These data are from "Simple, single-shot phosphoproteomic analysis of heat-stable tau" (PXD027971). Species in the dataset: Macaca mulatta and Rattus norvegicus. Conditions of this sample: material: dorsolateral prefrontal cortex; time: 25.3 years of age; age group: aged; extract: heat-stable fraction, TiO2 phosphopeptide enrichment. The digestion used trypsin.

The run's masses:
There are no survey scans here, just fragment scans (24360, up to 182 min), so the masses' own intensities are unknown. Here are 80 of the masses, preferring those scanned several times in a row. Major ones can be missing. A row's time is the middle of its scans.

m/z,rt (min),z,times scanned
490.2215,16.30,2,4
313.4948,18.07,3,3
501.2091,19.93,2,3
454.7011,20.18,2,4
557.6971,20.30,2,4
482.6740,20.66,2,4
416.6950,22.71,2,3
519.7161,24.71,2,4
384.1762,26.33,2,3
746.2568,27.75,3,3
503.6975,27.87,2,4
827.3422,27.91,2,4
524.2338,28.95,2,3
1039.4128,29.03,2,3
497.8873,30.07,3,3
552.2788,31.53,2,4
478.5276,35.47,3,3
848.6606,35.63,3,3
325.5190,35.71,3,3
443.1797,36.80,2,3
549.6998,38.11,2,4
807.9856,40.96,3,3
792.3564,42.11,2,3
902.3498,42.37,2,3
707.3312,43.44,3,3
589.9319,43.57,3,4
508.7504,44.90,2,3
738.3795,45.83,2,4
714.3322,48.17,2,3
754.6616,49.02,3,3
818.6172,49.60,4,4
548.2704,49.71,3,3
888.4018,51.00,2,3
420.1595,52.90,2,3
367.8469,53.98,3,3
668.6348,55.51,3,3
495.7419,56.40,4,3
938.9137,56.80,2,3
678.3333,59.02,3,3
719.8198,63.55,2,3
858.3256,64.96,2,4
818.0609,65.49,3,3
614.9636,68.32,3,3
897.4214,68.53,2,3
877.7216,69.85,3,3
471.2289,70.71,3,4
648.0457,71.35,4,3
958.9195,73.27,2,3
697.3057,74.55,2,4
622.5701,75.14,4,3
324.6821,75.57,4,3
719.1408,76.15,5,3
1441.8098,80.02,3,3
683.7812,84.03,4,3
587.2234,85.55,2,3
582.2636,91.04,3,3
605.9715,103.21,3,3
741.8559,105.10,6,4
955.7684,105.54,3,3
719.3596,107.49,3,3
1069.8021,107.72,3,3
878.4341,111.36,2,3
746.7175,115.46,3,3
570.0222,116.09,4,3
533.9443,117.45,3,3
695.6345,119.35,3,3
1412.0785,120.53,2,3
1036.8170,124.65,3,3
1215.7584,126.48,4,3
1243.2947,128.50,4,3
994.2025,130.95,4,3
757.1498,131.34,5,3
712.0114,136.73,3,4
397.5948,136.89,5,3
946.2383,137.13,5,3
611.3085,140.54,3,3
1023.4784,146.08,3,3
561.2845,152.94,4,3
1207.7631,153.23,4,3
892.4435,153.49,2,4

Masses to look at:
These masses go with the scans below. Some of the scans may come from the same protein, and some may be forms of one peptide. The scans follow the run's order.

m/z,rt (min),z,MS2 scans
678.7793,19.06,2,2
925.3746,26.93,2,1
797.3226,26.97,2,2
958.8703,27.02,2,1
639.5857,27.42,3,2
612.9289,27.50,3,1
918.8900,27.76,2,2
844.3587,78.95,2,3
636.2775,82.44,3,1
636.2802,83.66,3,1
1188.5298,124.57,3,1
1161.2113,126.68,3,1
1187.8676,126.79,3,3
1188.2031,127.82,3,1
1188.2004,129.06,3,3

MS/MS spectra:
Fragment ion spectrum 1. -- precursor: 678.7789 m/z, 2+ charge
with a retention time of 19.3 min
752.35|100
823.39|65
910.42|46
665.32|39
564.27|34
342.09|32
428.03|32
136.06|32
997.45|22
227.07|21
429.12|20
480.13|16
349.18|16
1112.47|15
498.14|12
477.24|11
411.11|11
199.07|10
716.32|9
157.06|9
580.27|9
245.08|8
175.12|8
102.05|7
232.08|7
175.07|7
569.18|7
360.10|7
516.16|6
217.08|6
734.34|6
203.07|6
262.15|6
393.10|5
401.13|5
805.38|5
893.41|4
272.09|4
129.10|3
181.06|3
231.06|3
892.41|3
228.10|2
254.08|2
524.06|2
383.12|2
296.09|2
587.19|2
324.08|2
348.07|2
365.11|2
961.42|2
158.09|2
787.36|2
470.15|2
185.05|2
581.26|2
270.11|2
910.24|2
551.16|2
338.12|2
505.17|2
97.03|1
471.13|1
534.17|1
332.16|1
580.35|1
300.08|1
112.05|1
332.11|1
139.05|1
Peptide: EDDSSASTSQSSR [99%]
Source protein: Eukaryotic translation initiation factor 4B (EIF4B, I0FPS4)
Fragment assignments:
102.05,a1
157.06,internal SS-18
158.09,y1-17
175.07,internal SS
175.12,y1
185.05,internal DS-18
203.07,internal DS
217.08,a2
227.07,b2-18
231.06,internal DD
245.08,b2
262.15,y2
332.11,a3
332.16,y3-17
342.09,b3-18
349.18,y3
360.10,b3
429.12,b4-18
477.24,y4
516.16,b5-18
534.17,b5
564.27,y5
587.19,b6-18
665.32,y6
734.34,y7-18
752.35,y7
805.38,y8-18
823.39,y8
892.41,y9-18
910.42,y9
997.45,y10
1112.47,y11

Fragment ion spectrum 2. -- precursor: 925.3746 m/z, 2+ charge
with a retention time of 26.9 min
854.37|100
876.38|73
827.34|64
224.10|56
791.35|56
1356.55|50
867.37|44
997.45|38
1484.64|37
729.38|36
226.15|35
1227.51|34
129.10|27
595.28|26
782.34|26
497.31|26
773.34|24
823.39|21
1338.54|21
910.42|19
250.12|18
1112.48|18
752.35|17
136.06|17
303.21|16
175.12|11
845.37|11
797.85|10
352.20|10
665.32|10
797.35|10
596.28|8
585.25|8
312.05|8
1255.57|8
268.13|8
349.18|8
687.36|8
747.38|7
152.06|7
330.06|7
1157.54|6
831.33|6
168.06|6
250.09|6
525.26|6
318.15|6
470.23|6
Compared with scan 1, the neutral mass is about 493.19 Da heavier. The peaks in common include that scan's y1, y3, y6, y7, y8, y9, y10 and y11.
Peptide: ST(ph)PKEDDSSASTSQSSR [65%]; S(ph)TPKEDDSSASTSQSSR [35%]
Same sequence; the site is what is uncertain.
Source protein: Eukaryotic translation initiation factor 4B (EIF4B, I0FPS4)
Fragment assignments for the first candidate:
175.12,y1
226.15,internal PK
268.13,b3-98
349.18,y3
470.23,internal PKED
525.26,b5-98
585.25,internal PKEDD
665.32,y6
752.35,y7
782.34,y15-18^2
791.35,y15^2
823.39,y8
876.38,p-98^2
910.42,y9
997.45,y10
1112.48,y11
1227.51,y12
1338.54,y13-18
1356.55,y13
1484.64,y14

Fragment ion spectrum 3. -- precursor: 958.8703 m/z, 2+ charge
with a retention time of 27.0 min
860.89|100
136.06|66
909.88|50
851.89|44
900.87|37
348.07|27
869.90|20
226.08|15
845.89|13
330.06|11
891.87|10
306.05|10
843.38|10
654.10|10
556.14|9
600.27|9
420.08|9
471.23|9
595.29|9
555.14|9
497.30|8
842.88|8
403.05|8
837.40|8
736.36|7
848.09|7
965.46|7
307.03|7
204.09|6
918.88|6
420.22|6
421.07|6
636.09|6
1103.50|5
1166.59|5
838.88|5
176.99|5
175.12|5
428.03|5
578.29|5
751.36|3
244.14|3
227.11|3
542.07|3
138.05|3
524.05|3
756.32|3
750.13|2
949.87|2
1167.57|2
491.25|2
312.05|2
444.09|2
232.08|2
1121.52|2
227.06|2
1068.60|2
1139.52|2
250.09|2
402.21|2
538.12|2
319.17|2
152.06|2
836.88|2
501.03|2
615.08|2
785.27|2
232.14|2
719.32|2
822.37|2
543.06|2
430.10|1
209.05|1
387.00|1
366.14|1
Peptide: SRTGS(ph)ESS(ph)QTGTSATSGR [70%]; SRTGS(ph)ES(ph)SQTGTSATSGR [15%]; SRT(ph)GSESS(ph)QTGTSATSGR [10%]
Same sequence; the site is what is uncertain.
Source protein: Eukaryotic translation initiation factor 4B (EIF4B, I0FPS4)
Fragment assignments for the first candidate:
175.12,y1
227.11,b2-17
232.14,y2
244.14,b2
319.17,y3
402.21,b4
420.22,y4
471.23,b5-98
491.25,y5
578.29,y6
600.27,b6-98
719.32,y8-17
736.36,y8
785.27,b7
837.40,y9
909.88,p-98^2
949.87,p-18^2
965.46,y10
1121.52,y12-98

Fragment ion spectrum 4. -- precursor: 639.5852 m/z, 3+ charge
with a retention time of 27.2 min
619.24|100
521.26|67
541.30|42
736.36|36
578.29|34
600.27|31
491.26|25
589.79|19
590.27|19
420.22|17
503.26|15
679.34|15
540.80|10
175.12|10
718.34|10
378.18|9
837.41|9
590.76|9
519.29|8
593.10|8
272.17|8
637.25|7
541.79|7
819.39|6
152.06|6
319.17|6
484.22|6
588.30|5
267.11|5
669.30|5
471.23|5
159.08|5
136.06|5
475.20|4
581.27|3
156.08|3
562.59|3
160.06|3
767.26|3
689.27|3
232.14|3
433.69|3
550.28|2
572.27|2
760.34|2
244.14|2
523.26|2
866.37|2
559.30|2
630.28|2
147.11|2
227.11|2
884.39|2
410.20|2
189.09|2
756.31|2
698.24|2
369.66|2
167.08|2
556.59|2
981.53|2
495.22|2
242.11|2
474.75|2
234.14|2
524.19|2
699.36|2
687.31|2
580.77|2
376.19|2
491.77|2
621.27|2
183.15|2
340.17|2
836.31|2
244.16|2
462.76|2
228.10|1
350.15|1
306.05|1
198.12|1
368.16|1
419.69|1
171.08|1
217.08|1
Peptide: SRT(ph)GSESS(ph)QTGTSATSGR [35%]; SRTGS(ph)ESS(ph)QTGTSATSGR [30%]; SRT(ph)GSES(ph)SQTGTSATSGR [10%]; SRTGS(ph)ES(ph)SQTGTSATSGR [10%]
Same sequence; the site is what is uncertain.
Source protein: Eukaryotic translation initiation factor 4B (EIF4B, I0FPS4)
Fragment assignments for the first candidate:
175.12,y1
227.11,b2-17
232.14,y2
244.14,b2
319.17,y3
410.20,y9-18^2
420.22,y4
471.23,b5-98
491.26,y5
578.29,y6
600.27,b6-98
669.30,y14-98^2
679.34,y7
687.31,b7-98
698.24,b6
718.34,y8-18
736.36,y8
767.26,b7-18
819.39,y9-18
837.41,y9
866.37,y17-98^2

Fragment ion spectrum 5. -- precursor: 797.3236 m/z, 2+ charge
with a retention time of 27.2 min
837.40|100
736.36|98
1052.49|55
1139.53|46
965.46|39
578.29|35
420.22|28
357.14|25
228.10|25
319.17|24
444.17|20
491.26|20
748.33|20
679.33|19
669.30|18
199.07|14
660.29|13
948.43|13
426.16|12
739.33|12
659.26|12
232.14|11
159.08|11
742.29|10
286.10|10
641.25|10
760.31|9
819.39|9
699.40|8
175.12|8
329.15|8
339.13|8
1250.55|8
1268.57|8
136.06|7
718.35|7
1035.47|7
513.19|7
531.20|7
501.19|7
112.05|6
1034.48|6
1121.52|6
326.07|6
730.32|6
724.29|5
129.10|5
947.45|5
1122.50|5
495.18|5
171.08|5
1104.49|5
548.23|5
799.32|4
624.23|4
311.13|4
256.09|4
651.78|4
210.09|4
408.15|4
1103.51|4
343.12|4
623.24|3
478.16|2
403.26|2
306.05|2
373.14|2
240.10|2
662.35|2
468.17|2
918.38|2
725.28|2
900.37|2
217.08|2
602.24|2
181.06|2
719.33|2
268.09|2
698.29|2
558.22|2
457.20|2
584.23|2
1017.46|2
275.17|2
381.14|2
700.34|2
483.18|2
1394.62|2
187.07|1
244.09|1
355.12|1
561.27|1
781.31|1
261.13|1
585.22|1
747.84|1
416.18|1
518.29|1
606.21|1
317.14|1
Peptide: TGS(ph)ESSQTGTSATSGR [98%]
Source protein: Eukaryotic translation initiation factor 4B (EIF4B, I0FPS4)
Fragment assignments:
159.08,b2
175.12,y1
199.07,internal ES-18
217.08,internal ES
228.10,b3-98
232.14,y2
317.14,internal SQT
319.17,y3
326.07,b3
357.14,b4-98
420.22,y4
444.17,b5-98
491.26,y5
531.20,b6-98
578.29,y6
659.26,b7-98
669.30,y14-98^2
679.33,y7
718.35,y8-18
719.33,y8-17
736.36,y8
748.33,p-98^2
760.31,b8-98
819.39,y9-18
837.40,y9
918.38,b10-98
947.45,y10-18
948.43,y10-17
965.46,y10
1034.48,y11-18
1035.47,y11-17
1052.49,y11
1121.52,y12-18
1122.50,y12-17
1139.53,y12
1250.55,y13-18
1268.57,y13

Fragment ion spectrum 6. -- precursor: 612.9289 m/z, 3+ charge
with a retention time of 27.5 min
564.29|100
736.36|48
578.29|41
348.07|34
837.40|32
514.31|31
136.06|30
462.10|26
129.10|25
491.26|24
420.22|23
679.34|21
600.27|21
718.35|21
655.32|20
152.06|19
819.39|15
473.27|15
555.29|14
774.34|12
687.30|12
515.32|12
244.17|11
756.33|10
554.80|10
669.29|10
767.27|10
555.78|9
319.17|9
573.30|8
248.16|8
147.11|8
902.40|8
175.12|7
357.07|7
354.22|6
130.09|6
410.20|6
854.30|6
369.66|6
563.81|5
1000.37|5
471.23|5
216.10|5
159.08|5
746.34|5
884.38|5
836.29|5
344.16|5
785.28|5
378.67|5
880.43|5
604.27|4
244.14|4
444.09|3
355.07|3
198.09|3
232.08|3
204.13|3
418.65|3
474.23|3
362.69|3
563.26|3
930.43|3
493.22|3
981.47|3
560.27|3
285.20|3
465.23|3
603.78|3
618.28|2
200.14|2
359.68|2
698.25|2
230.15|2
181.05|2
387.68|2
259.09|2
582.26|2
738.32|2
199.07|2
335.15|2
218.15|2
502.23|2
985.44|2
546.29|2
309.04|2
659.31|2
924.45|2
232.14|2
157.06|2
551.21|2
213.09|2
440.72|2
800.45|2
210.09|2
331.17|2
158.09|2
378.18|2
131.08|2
Against scan 5, the neutral mass is about 243.13 Da heavier. Recurring here: that scan's y2, y3, y4, y5, y6, y7, y8 and y9.
Peptide: SRTGS(ph)ESSQTGTSATSGR [65%]; SRT(ph)GSESSQTGTSATSGR [30%]
Same sequence; the site is what is uncertain.
Source protein: Eukaryotic translation initiation factor 4B (EIF4B, I0FPS4)
Fragment assignments for the first candidate:
131.08,internal TG-28
158.09,y1-17
159.08,internal TG
175.12,y1
198.09,internal SQ-18
216.10,internal SQ
232.14,y2
244.14,b2
319.17,y3
331.17,y7-18^2
344.16,b7-98^2
359.68,y8-18^2
410.20,y9-18^2
420.22,y4
471.23,b5-98
474.23,y5-17
491.26,y5
502.23,b10-98^2
551.21,b10^2
560.27,y6-18
578.29,y6
600.27,b6-98
669.29,y14-98^2
679.34,y7
687.30,b7-98
698.25,b6
718.35,y8-18
736.36,y8
767.27,b7-18
774.34,b8-98
785.28,b7
819.39,y9-18
837.40,y9
854.30,b8-18
902.40,b9-98
1000.37,b9

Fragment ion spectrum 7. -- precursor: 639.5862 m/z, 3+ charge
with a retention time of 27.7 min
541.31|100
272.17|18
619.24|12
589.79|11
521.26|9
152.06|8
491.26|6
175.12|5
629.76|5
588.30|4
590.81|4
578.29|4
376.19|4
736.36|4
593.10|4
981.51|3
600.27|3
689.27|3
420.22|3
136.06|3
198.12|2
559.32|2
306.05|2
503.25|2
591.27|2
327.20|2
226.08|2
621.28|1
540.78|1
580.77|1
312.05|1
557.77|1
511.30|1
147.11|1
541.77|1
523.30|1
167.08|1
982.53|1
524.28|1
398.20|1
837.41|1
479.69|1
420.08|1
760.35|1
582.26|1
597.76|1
Peptide: S(ph)RTGSESS(ph)QTGTSATSGR [15%]; S(ph)RTGSES(ph)SQTGTSATSGR [15%]; SRTGS(ph)ES(ph)SQTGTSATSGR [15%]; SRTGS(ph)ESS(ph)QTGTSATSGR [15%]
Same sequence; the site is what is uncertain.
Source protein: Eukaryotic translation initiation factor 4B (EIF4B, I0FPS4), if the peptide is right
Fragment assignments for the first candidate:
175.12,y1
420.22,y4
491.26,y5
578.29,y6
600.27,b6-98
736.36,y8
837.41,y9

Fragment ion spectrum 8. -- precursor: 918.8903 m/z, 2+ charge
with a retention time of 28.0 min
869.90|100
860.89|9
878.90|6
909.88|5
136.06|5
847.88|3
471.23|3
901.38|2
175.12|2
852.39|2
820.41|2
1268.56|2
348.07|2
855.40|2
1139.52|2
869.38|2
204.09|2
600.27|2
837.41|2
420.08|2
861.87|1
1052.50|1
Peptide: SRTGS(ph)ESSQTGTSATSGR [40%]; S(ph)RTGSESSQTGTSATSGR [35%]; SRT(ph)GSESSQTGTSATSGR [15%]
Same sequence; the site is what is uncertain.
Source protein: Eukaryotic translation initiation factor 4B (EIF4B, I0FPS4)
Fragment assignments for the first candidate:
175.12,y1
471.23,b5-98
600.27,b6-98
837.41,y9
869.90,p-98^2
909.88,p-18^2
1052.50,y11
1139.52,y12
1268.56,y13

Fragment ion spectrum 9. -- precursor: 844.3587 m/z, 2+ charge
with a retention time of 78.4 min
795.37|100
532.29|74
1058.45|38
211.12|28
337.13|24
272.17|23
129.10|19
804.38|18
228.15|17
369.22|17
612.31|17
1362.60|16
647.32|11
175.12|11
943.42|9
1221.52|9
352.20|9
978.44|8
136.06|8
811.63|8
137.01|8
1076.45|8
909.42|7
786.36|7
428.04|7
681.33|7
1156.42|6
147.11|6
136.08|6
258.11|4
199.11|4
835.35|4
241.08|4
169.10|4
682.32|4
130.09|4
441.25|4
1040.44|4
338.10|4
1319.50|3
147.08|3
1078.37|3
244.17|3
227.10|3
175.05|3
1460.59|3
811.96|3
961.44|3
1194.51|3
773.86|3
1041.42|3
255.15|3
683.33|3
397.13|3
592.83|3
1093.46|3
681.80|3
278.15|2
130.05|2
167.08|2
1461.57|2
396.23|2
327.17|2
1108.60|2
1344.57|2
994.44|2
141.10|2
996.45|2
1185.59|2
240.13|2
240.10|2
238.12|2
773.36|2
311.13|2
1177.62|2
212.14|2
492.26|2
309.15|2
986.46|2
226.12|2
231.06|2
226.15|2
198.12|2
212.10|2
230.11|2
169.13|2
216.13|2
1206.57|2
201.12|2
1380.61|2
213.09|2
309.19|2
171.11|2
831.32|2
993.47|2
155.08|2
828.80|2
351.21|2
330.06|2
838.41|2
Peptide: ARPATDS(ph)FDDYPPR [99%]
Source protein: Eukaryotic translation initiation factor 4B (EIF4B, I0FPS4)
Fragment assignments:
136.08,Imm-Y
141.10,internal PA-28
169.10,internal PA
175.12,y1
211.12,b2-17
228.15,b2
231.06,internal DD
255.15,y2-17
272.17,y2
351.21,y3-18
352.20,y3-17
369.22,y3
396.23,b4
532.29,y4
612.31,b6
647.32,y5
681.33,b7-98
681.80,y12-98^2
795.37,p-98^2
835.35,p-18^2
909.42,y7
943.42,b9-98
978.44,y8-98
1041.42,b9
1058.45,b10-98
1093.46,y9-98
1156.42,b10
1194.51,y10-98
1221.52,b11-98
1319.50,b11
1362.60,y12-98
1460.59,y12

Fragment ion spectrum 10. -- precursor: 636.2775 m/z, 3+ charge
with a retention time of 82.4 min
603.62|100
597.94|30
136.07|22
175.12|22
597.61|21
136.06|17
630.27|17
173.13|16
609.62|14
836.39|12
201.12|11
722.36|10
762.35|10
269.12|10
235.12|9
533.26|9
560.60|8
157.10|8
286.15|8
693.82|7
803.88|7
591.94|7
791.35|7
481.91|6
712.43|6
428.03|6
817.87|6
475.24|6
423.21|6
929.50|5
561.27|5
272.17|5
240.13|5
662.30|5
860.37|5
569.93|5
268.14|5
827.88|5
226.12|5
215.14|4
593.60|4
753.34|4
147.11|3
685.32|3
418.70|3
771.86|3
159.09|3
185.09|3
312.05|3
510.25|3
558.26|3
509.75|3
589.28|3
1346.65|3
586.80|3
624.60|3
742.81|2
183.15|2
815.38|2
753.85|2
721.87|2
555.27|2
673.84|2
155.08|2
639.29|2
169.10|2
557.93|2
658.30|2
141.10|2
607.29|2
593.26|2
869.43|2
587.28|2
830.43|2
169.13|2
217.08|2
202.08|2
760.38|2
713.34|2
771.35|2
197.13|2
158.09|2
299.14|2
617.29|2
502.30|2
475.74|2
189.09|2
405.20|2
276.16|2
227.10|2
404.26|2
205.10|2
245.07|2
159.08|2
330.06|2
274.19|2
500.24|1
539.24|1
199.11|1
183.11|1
Peptide: ERHPSWRS(ph)EETQER [98%]
Source protein: Eukaryotic translation initiation factor 4B (EIF4B, I0FPS4)
Fragment assignments:
157.10,internal PS-28
158.09,y1-17
159.09,Imm-W
175.12,y1
185.09,internal PS
235.12,internal HP
268.14,b2-18
269.12,b2-17
286.15,b2
405.20,b3-18
423.21,b3
475.24,b7^2
509.75,b8-98^2
510.25,b8-98^2+i
533.26,y4
589.28,b5-18
593.26,y13^3
603.62,p-98^3
607.29,b5
630.27,p-18^3
662.30,y5
693.82,y11-98^2
742.81,y11^2
753.34,b12-98^2
762.35,y12-98^2
791.35,y6
817.87,b13-98^2
860.37,y7-98

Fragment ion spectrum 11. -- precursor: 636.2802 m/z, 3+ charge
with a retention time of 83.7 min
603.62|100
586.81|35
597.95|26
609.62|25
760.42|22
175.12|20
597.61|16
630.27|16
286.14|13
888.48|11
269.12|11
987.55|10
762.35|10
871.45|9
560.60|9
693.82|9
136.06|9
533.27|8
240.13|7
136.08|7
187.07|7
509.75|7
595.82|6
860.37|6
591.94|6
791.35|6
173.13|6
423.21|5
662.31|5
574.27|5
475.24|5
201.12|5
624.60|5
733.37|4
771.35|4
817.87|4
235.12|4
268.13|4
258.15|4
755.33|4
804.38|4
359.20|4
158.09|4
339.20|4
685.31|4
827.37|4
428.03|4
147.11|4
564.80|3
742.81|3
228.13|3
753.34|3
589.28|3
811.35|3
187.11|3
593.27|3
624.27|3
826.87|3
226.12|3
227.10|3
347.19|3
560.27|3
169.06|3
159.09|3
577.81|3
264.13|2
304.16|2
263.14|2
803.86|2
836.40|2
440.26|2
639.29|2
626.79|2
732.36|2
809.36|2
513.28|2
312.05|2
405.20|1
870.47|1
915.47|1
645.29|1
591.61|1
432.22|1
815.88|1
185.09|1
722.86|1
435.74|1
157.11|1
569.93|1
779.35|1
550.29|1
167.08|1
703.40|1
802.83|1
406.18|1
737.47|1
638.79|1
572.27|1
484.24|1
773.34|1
The same precursor as scan 10. Shared peaks include scan 10's b3, b7^2, y1, y4, y5, y6 and y11^2.
Peptide: ERHPSWRS(ph)EETQER [95%]
Source protein: Eukaryotic translation initiation factor 4B (EIF4B, I0FPS4)
Fragment assignments:
157.11,y1-18
158.09,y1-17
159.09,Imm-W
167.08,internal PS-18
175.12,y1
185.09,internal PS
235.12,internal HP
268.13,b2-18
269.12,b2-17
304.16,y2
405.20,b3-18
406.18,b3-17
423.21,b3
432.22,y3
475.24,b7^2
509.75,b8-98^2
533.27,y4
574.27,b9-98^2
589.28,b5-18
603.62,p-98^3
630.27,p-18^3
638.79,b10-98^2
639.29,b10-98^2+i
645.29,y5-17
662.31,y5
693.82,y11-98^2
742.81,y11^2
753.34,b12-98^2
762.35,y12-98^2
773.34,y6-18
791.35,y6
802.83,y12-17^2
811.35,y12^2
817.87,b13-98^2
860.37,y7-98
Likely interfering peptide: EGVVQGVASVAEK (2+, m/z 636.84): y1 147.11, b2 187.07, y3 347.19, y8 760.42, y9 888.48, y10 987.55

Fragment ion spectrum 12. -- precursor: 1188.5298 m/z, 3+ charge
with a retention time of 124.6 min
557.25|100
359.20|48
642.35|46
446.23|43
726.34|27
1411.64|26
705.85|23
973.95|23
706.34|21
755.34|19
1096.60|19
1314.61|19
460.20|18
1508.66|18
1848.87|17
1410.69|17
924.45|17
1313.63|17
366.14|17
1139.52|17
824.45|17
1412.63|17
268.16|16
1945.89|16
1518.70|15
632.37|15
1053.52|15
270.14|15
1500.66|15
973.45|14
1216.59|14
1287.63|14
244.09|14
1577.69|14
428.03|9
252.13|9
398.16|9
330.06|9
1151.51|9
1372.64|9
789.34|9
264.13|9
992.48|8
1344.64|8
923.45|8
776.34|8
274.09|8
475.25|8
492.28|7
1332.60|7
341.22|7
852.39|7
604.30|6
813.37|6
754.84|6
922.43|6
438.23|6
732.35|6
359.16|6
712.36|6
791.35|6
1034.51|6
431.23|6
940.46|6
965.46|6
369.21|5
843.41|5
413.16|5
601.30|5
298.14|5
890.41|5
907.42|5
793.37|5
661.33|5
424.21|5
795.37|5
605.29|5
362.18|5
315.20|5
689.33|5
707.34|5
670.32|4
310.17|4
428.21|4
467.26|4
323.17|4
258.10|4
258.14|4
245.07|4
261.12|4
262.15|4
Peptide: SSPGLYTSPGQDSLQPTAVS(ph)PPYGGDIS(ph)PVSPSR via the M+2 peak [90%]
Source protein: N-deacetylase and N-sulfotransferase 1 (NDST1, F6PL92)
Fragment assignments:
244.09,internal QD
252.13,internal PTA-18
261.12,internal PY
262.15,y2
268.16,internal PGL
270.14,internal PTA
359.20,y3
369.21,internal PTAV
398.16,internal PGQD
424.21,b5-18
431.23,internal PGLY
446.23,y4
605.29,b6
642.35,y6
705.85,y14-98^2
706.34,b7
754.84,y14^2
755.34,y14^2+i
789.34,y15-98^2
791.35,y7-18
793.37,b8
824.45,y8-98
890.41,b9
922.43,y8
973.45,y19-98^2
973.95,y19-98^2+i
1053.52,y11-98
1151.51,y11
1216.59,y12-98
1313.63,y13-98
1372.64,b14-18
1410.69,y14-98
1411.64,y13
1500.66,b15-18
1508.66,y14
1518.70,b15
1577.69,y15-98
1848.87,y18-98
1945.89,y19-98

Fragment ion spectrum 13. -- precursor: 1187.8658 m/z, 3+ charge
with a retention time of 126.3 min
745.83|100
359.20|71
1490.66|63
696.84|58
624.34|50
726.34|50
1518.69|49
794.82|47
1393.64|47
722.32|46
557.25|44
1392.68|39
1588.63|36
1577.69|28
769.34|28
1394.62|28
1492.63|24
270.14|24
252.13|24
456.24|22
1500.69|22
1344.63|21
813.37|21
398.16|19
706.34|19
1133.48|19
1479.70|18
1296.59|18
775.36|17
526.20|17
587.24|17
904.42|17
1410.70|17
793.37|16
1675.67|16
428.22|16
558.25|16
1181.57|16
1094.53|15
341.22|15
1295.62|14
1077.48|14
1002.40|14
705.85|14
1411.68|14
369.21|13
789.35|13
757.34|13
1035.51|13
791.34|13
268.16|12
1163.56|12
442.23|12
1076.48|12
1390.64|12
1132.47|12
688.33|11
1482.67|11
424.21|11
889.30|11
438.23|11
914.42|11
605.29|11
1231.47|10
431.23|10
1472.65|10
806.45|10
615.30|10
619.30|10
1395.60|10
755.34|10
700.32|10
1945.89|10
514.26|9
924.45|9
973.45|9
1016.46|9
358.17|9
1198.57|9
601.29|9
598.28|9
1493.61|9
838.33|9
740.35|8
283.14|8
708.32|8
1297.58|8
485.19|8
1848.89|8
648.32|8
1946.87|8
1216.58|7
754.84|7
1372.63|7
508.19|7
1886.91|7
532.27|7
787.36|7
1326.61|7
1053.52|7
Peptide: SSPGLYTSPGQDSLQPTAVSPPYGGDIS(ph)PVS(ph)PSR [98%]
Source protein: N-deacetylase and N-sulfotransferase 1 (NDST1, F6PL92)
Fragment assignments:
252.13,internal PTA-18
268.16,internal PGL
270.14,internal PTA
283.14,internal PGQ
358.17,internal PPY
359.20,y3
369.21,internal PTAV
398.16,internal PGQD
424.21,b5-18
428.22,y4-98
431.23,internal PGLY
442.23,b5
456.24,internal PTAVS
485.19,internal PGQDS
508.19,y4-18
526.20,y4
532.27,internal PGLYT
587.24,internal PPYGGD
598.28,internal PGQDSL
605.29,b6
619.30,internal PGLYTS
624.34,y6-98
688.33,b7-18
706.34,b7
722.32,y6
745.83,y14-98^2
775.36,b8-18
789.35,y15-98^2
791.34,y7-98
793.37,b8
794.82,y14^2
838.33,y15^2
904.42,y8-98
973.45,y19-98^2
1002.40,y8
1133.48,y11-98
1231.47,y11
1372.63,b14-18
1390.64,b14
1490.66,y14-98
1500.69,b15-18
1518.69,b15
1577.69,y15-98
1588.63,y14
1675.67,y15
1886.91,b19
1945.89,y19-98

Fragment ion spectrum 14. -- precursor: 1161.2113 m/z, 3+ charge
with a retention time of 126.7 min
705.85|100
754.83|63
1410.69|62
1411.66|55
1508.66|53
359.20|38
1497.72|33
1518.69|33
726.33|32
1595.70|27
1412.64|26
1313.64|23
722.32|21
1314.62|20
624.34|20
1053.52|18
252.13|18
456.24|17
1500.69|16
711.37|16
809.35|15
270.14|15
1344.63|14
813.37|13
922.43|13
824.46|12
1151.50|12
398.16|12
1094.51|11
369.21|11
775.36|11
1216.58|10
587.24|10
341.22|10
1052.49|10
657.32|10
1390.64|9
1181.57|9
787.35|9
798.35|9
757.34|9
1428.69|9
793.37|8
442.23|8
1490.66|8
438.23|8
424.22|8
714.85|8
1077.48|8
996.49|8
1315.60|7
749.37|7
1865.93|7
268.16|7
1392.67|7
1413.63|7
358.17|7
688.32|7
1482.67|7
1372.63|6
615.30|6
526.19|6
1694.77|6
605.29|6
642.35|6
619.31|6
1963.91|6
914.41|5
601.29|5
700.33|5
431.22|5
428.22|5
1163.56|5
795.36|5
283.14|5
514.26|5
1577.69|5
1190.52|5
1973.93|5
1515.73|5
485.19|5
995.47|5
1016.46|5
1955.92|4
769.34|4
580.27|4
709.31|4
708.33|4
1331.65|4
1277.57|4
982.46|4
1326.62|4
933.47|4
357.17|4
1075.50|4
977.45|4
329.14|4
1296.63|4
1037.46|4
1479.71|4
Relative to scan 13, this peptide measures about 79.96 Da lighter. Recurring here: scan 13's b5, b6, b8, b14, b15, y3, y4 and y6. Moved by the same mass, divided by the ion's charge: that scan's y8 to 922.43, y11 to 1151.50, y14 to 1508.66, y14^2 to 754.83, y15 to 1595.70.
Peptide: SSPGLYTSPGQDSLQPTAVSPPYGGDISPVS(ph)PSR [99%]
Source protein: N-deacetylase and N-sulfotransferase 1 (NDST1, F6PL92)
Fragment assignments:
252.13,internal PTA-18
268.16,internal PGL
270.14,internal PTA
283.14,internal PGQ
329.14,b4
358.17,internal PPY
359.20,y3
369.21,internal PTAV
398.16,internal PGQD
424.22,b5-18
428.22,y4-98
431.22,internal PGLY
442.23,b5
456.24,internal PTAVS
485.19,internal PGQDS
526.19,y4
587.24,internal PPYGGD
605.29,b6
619.31,internal PGLYTS
624.34,y6-98
657.32,y13-98^2
688.32,b7-18
705.85,y14-98^2
711.37,y7-98
722.32,y6
749.37,y15-98^2
754.83,y14^2
775.36,b8-18
793.37,b8
798.35,y15^2
809.35,y7
824.46,y8-98
922.43,y8
933.47,y19-98^2
982.46,y19^2
1037.46,y9
1053.52,y11-98
1075.50,b11
1094.51,y21-17^2
1151.50,y11
1190.52,b12
1216.58,y12-98
1313.64,y13-98
1372.63,b14-18
1390.64,b14
1410.69,y14-98
1490.66,y14-18
1497.72,y15-98
1500.69,b15-18
1508.66,y14
1518.69,b15
1577.69,y15-18
1595.70,y15
1694.77,y16
1865.93,y19-98
1955.92,b20-18
1963.91,y19
1973.93,b20

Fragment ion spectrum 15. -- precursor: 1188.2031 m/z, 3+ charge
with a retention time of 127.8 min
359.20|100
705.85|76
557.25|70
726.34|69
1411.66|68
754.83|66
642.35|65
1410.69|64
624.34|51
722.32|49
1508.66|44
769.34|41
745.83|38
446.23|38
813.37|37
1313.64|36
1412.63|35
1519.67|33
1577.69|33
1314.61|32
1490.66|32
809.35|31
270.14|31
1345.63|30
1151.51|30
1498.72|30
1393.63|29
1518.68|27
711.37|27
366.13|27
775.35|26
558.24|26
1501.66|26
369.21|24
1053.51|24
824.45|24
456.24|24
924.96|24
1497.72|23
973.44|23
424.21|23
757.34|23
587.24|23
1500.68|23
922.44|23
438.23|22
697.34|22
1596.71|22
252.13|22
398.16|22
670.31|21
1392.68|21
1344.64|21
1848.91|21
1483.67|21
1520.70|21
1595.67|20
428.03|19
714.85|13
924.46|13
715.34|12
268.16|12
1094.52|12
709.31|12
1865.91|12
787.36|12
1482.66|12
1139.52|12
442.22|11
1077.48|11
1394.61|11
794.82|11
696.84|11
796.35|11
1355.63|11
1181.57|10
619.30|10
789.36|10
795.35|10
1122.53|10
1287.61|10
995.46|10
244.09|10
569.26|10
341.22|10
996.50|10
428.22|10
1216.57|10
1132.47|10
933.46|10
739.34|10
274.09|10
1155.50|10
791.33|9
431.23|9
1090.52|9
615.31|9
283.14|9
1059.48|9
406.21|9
Peptide: SSPGLYTS(ph)PGQDSLQPTAVSPPYGGDISPVS(ph)PSR via the M+1 peak [40%]; SSPGLYTS(ph)PGQDSLQPTAVSPPYGGDIS(ph)PVSPSR via the M+1 peak [15%]; SSPGLYT(ph)SPGQDSLQPTAVSPPYGGDISPVS(ph)PSR via the M+1 peak [10%]; SS(ph)PGLYTSPGQDSLQPTAVSPPYGGDISPVS(ph)PSR via the M+1 peak [5%]
Same sequence; the site is what is uncertain.
Source protein: N-deacetylase and N-sulfotransferase 1 (NDST1, F6PL92), if the peptide is right
Fragment assignments for the first candidate:
244.09,internal QD
252.13,internal PTA-18
268.16,internal PGL
270.14,internal PTA
283.14,internal PGQ
359.20,y3
369.21,internal PTAV
398.16,internal PGQD
424.21,b5-18
428.22,y4-98
431.23,internal PGLY
442.22,b5
456.24,internal PTAVS
624.34,y6-98
705.85,y14-98^2
711.37,y7-98
722.32,y6
745.83,y14-18^2
754.83,y14^2
775.35,b8-98
789.36,y15-18^2
791.33,y7-18
809.35,y7
824.45,y8-98
922.44,y8
933.46,y19-98^2
973.44,y19-18^2
996.50,y10-98
1094.52,y21-17^2
1313.64,y13-98
1410.69,y14-98
1490.66,y14-18
1497.72,y15-98
1498.72,y15-98+i
1500.68,b15-98
1508.66,y14
1577.69,y15-18
1596.71,y31-98^2
1865.91,y19-98

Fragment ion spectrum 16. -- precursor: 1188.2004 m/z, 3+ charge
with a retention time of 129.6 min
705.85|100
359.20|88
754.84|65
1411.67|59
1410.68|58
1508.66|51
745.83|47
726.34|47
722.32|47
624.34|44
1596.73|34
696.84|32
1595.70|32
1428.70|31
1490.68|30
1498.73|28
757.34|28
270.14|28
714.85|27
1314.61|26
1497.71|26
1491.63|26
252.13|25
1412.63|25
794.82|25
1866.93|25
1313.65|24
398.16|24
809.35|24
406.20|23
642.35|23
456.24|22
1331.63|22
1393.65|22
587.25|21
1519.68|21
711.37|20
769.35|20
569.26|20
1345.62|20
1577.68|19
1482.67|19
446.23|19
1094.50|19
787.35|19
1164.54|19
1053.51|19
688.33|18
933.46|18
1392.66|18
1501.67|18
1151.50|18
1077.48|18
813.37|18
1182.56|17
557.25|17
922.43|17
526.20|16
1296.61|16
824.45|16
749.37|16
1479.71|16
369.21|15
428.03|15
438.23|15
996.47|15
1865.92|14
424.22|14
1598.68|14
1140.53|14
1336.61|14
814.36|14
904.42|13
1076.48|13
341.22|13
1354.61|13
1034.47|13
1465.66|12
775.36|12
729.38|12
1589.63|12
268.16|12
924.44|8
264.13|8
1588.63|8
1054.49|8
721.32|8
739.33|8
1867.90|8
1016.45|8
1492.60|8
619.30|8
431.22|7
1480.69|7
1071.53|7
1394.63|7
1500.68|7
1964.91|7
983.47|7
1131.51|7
Peptide: SS(ph)PGLYTSPGQDSLQPTAVSPPYGGDISPVS(ph)PSR via the M+1 peak [35%]; SSPGLYTS(ph)PGQDSLQPTAVSPPYGGDISPVS(ph)PSR via the M+1 peak [20%]; S(ph)SPGLYTSPGQDSLQPTAVSPPYGGDISPVS(ph)PSR via the M+1 peak [20%]; SSPGLYT(ph)SPGQDSLQPTAVSPPYGGDISPVS(ph)PSR via the M+1 peak [10%]
Same sequence; the site is what is uncertain.
Source protein: N-deacetylase and N-sulfotransferase 1 (NDST1, F6PL92)
Fragment assignments for the first candidate:
252.13,internal PTA-18
268.16,internal PGL
270.14,internal PTA
359.20,y3
369.21,internal PTAV
398.16,internal PGQD
424.22,b5-98
431.22,internal PGLY
456.24,internal PTAVS
526.20,y4
619.30,internal PGLYTS
624.34,y6-98
688.33,b7-98
705.85,y14-98^2
711.37,y7-98
722.32,y6
745.83,y14-18^2
749.37,y15-98^2
754.84,y14^2
775.36,b8-98
809.35,y7
824.45,y8-98
904.42,y8-18
922.43,y8
933.46,y19-98^2
1151.50,y11
1313.65,y13-98
1336.61,y26-17^2
1410.68,y14-98
1491.63,y14-17
1500.68,b15-98
1508.66,y14
1577.68,y15-18
1595.70,y15
1596.73,y31-18^2
1865.92,y19-98
1866.93,y19-98+i

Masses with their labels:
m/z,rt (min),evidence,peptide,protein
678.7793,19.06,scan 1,EDDSSASTSQSSR,EIF4B
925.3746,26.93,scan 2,ST(ph)PKEDDSSASTSQSSR (site uncertain),EIF4B
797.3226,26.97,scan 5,TGS(ph)ESSQTGTSATSGR,EIF4B
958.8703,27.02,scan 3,SRTGS(ph)ESS(ph)QTGTSATSGR (site uncertain),EIF4B
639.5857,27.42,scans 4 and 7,SRT(ph)GSESS(ph)QTGTSATSGR (site uncertain),EIF4B
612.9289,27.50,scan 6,SRTGS(ph)ESSQTGTSATSGR (site uncertain),EIF4B
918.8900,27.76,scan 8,SRTGS(ph)ESSQTGTSATSGR (site uncertain),EIF4B
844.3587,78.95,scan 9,ARPATDS(ph)FDDYPPR,EIF4B
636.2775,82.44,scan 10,ERHPSWRS(ph)EETQER,EIF4B
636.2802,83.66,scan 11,ERHPSWRS(ph)EETQER,EIF4B
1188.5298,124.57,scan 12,SSPGLYTSPGQDSLQPTAVS(ph)PPYGGDIS(ph)PVSPSR via the M+2 peak,NDST1
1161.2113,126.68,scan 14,SSPGLYTSPGQDSLQPTAVSPPYGGDISPVS(ph)PSR,NDST1
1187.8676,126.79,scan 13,SSPGLYTSPGQDSLQPTAVSPPYGGDIS(ph)PVS(ph)PSR,NDST1
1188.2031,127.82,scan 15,SSPGLYTS(ph)PGQDSLQPTAVSPPYGGDISPVS(ph)PSR via the M+1 peak (only a guess),"NDST1, if the peptide is right"
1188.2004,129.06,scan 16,SS(ph)PGLYTSPGQDSLQPTAVSPPYGGDISPVS(ph)PSR via the M+1 peak (site uncertain),NDST1

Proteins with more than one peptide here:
- Scans 1, 2, 3, 4, 5, 6, 8, 9, 10 and 11: 6 peptides of Eukaryotic translation initiation factor 4B (EIF4B, I0FPS4). These scans cover residues 201-214, 336-352, 398-411 and 414-431 of its 612 residues. Scan 7 may belong here too.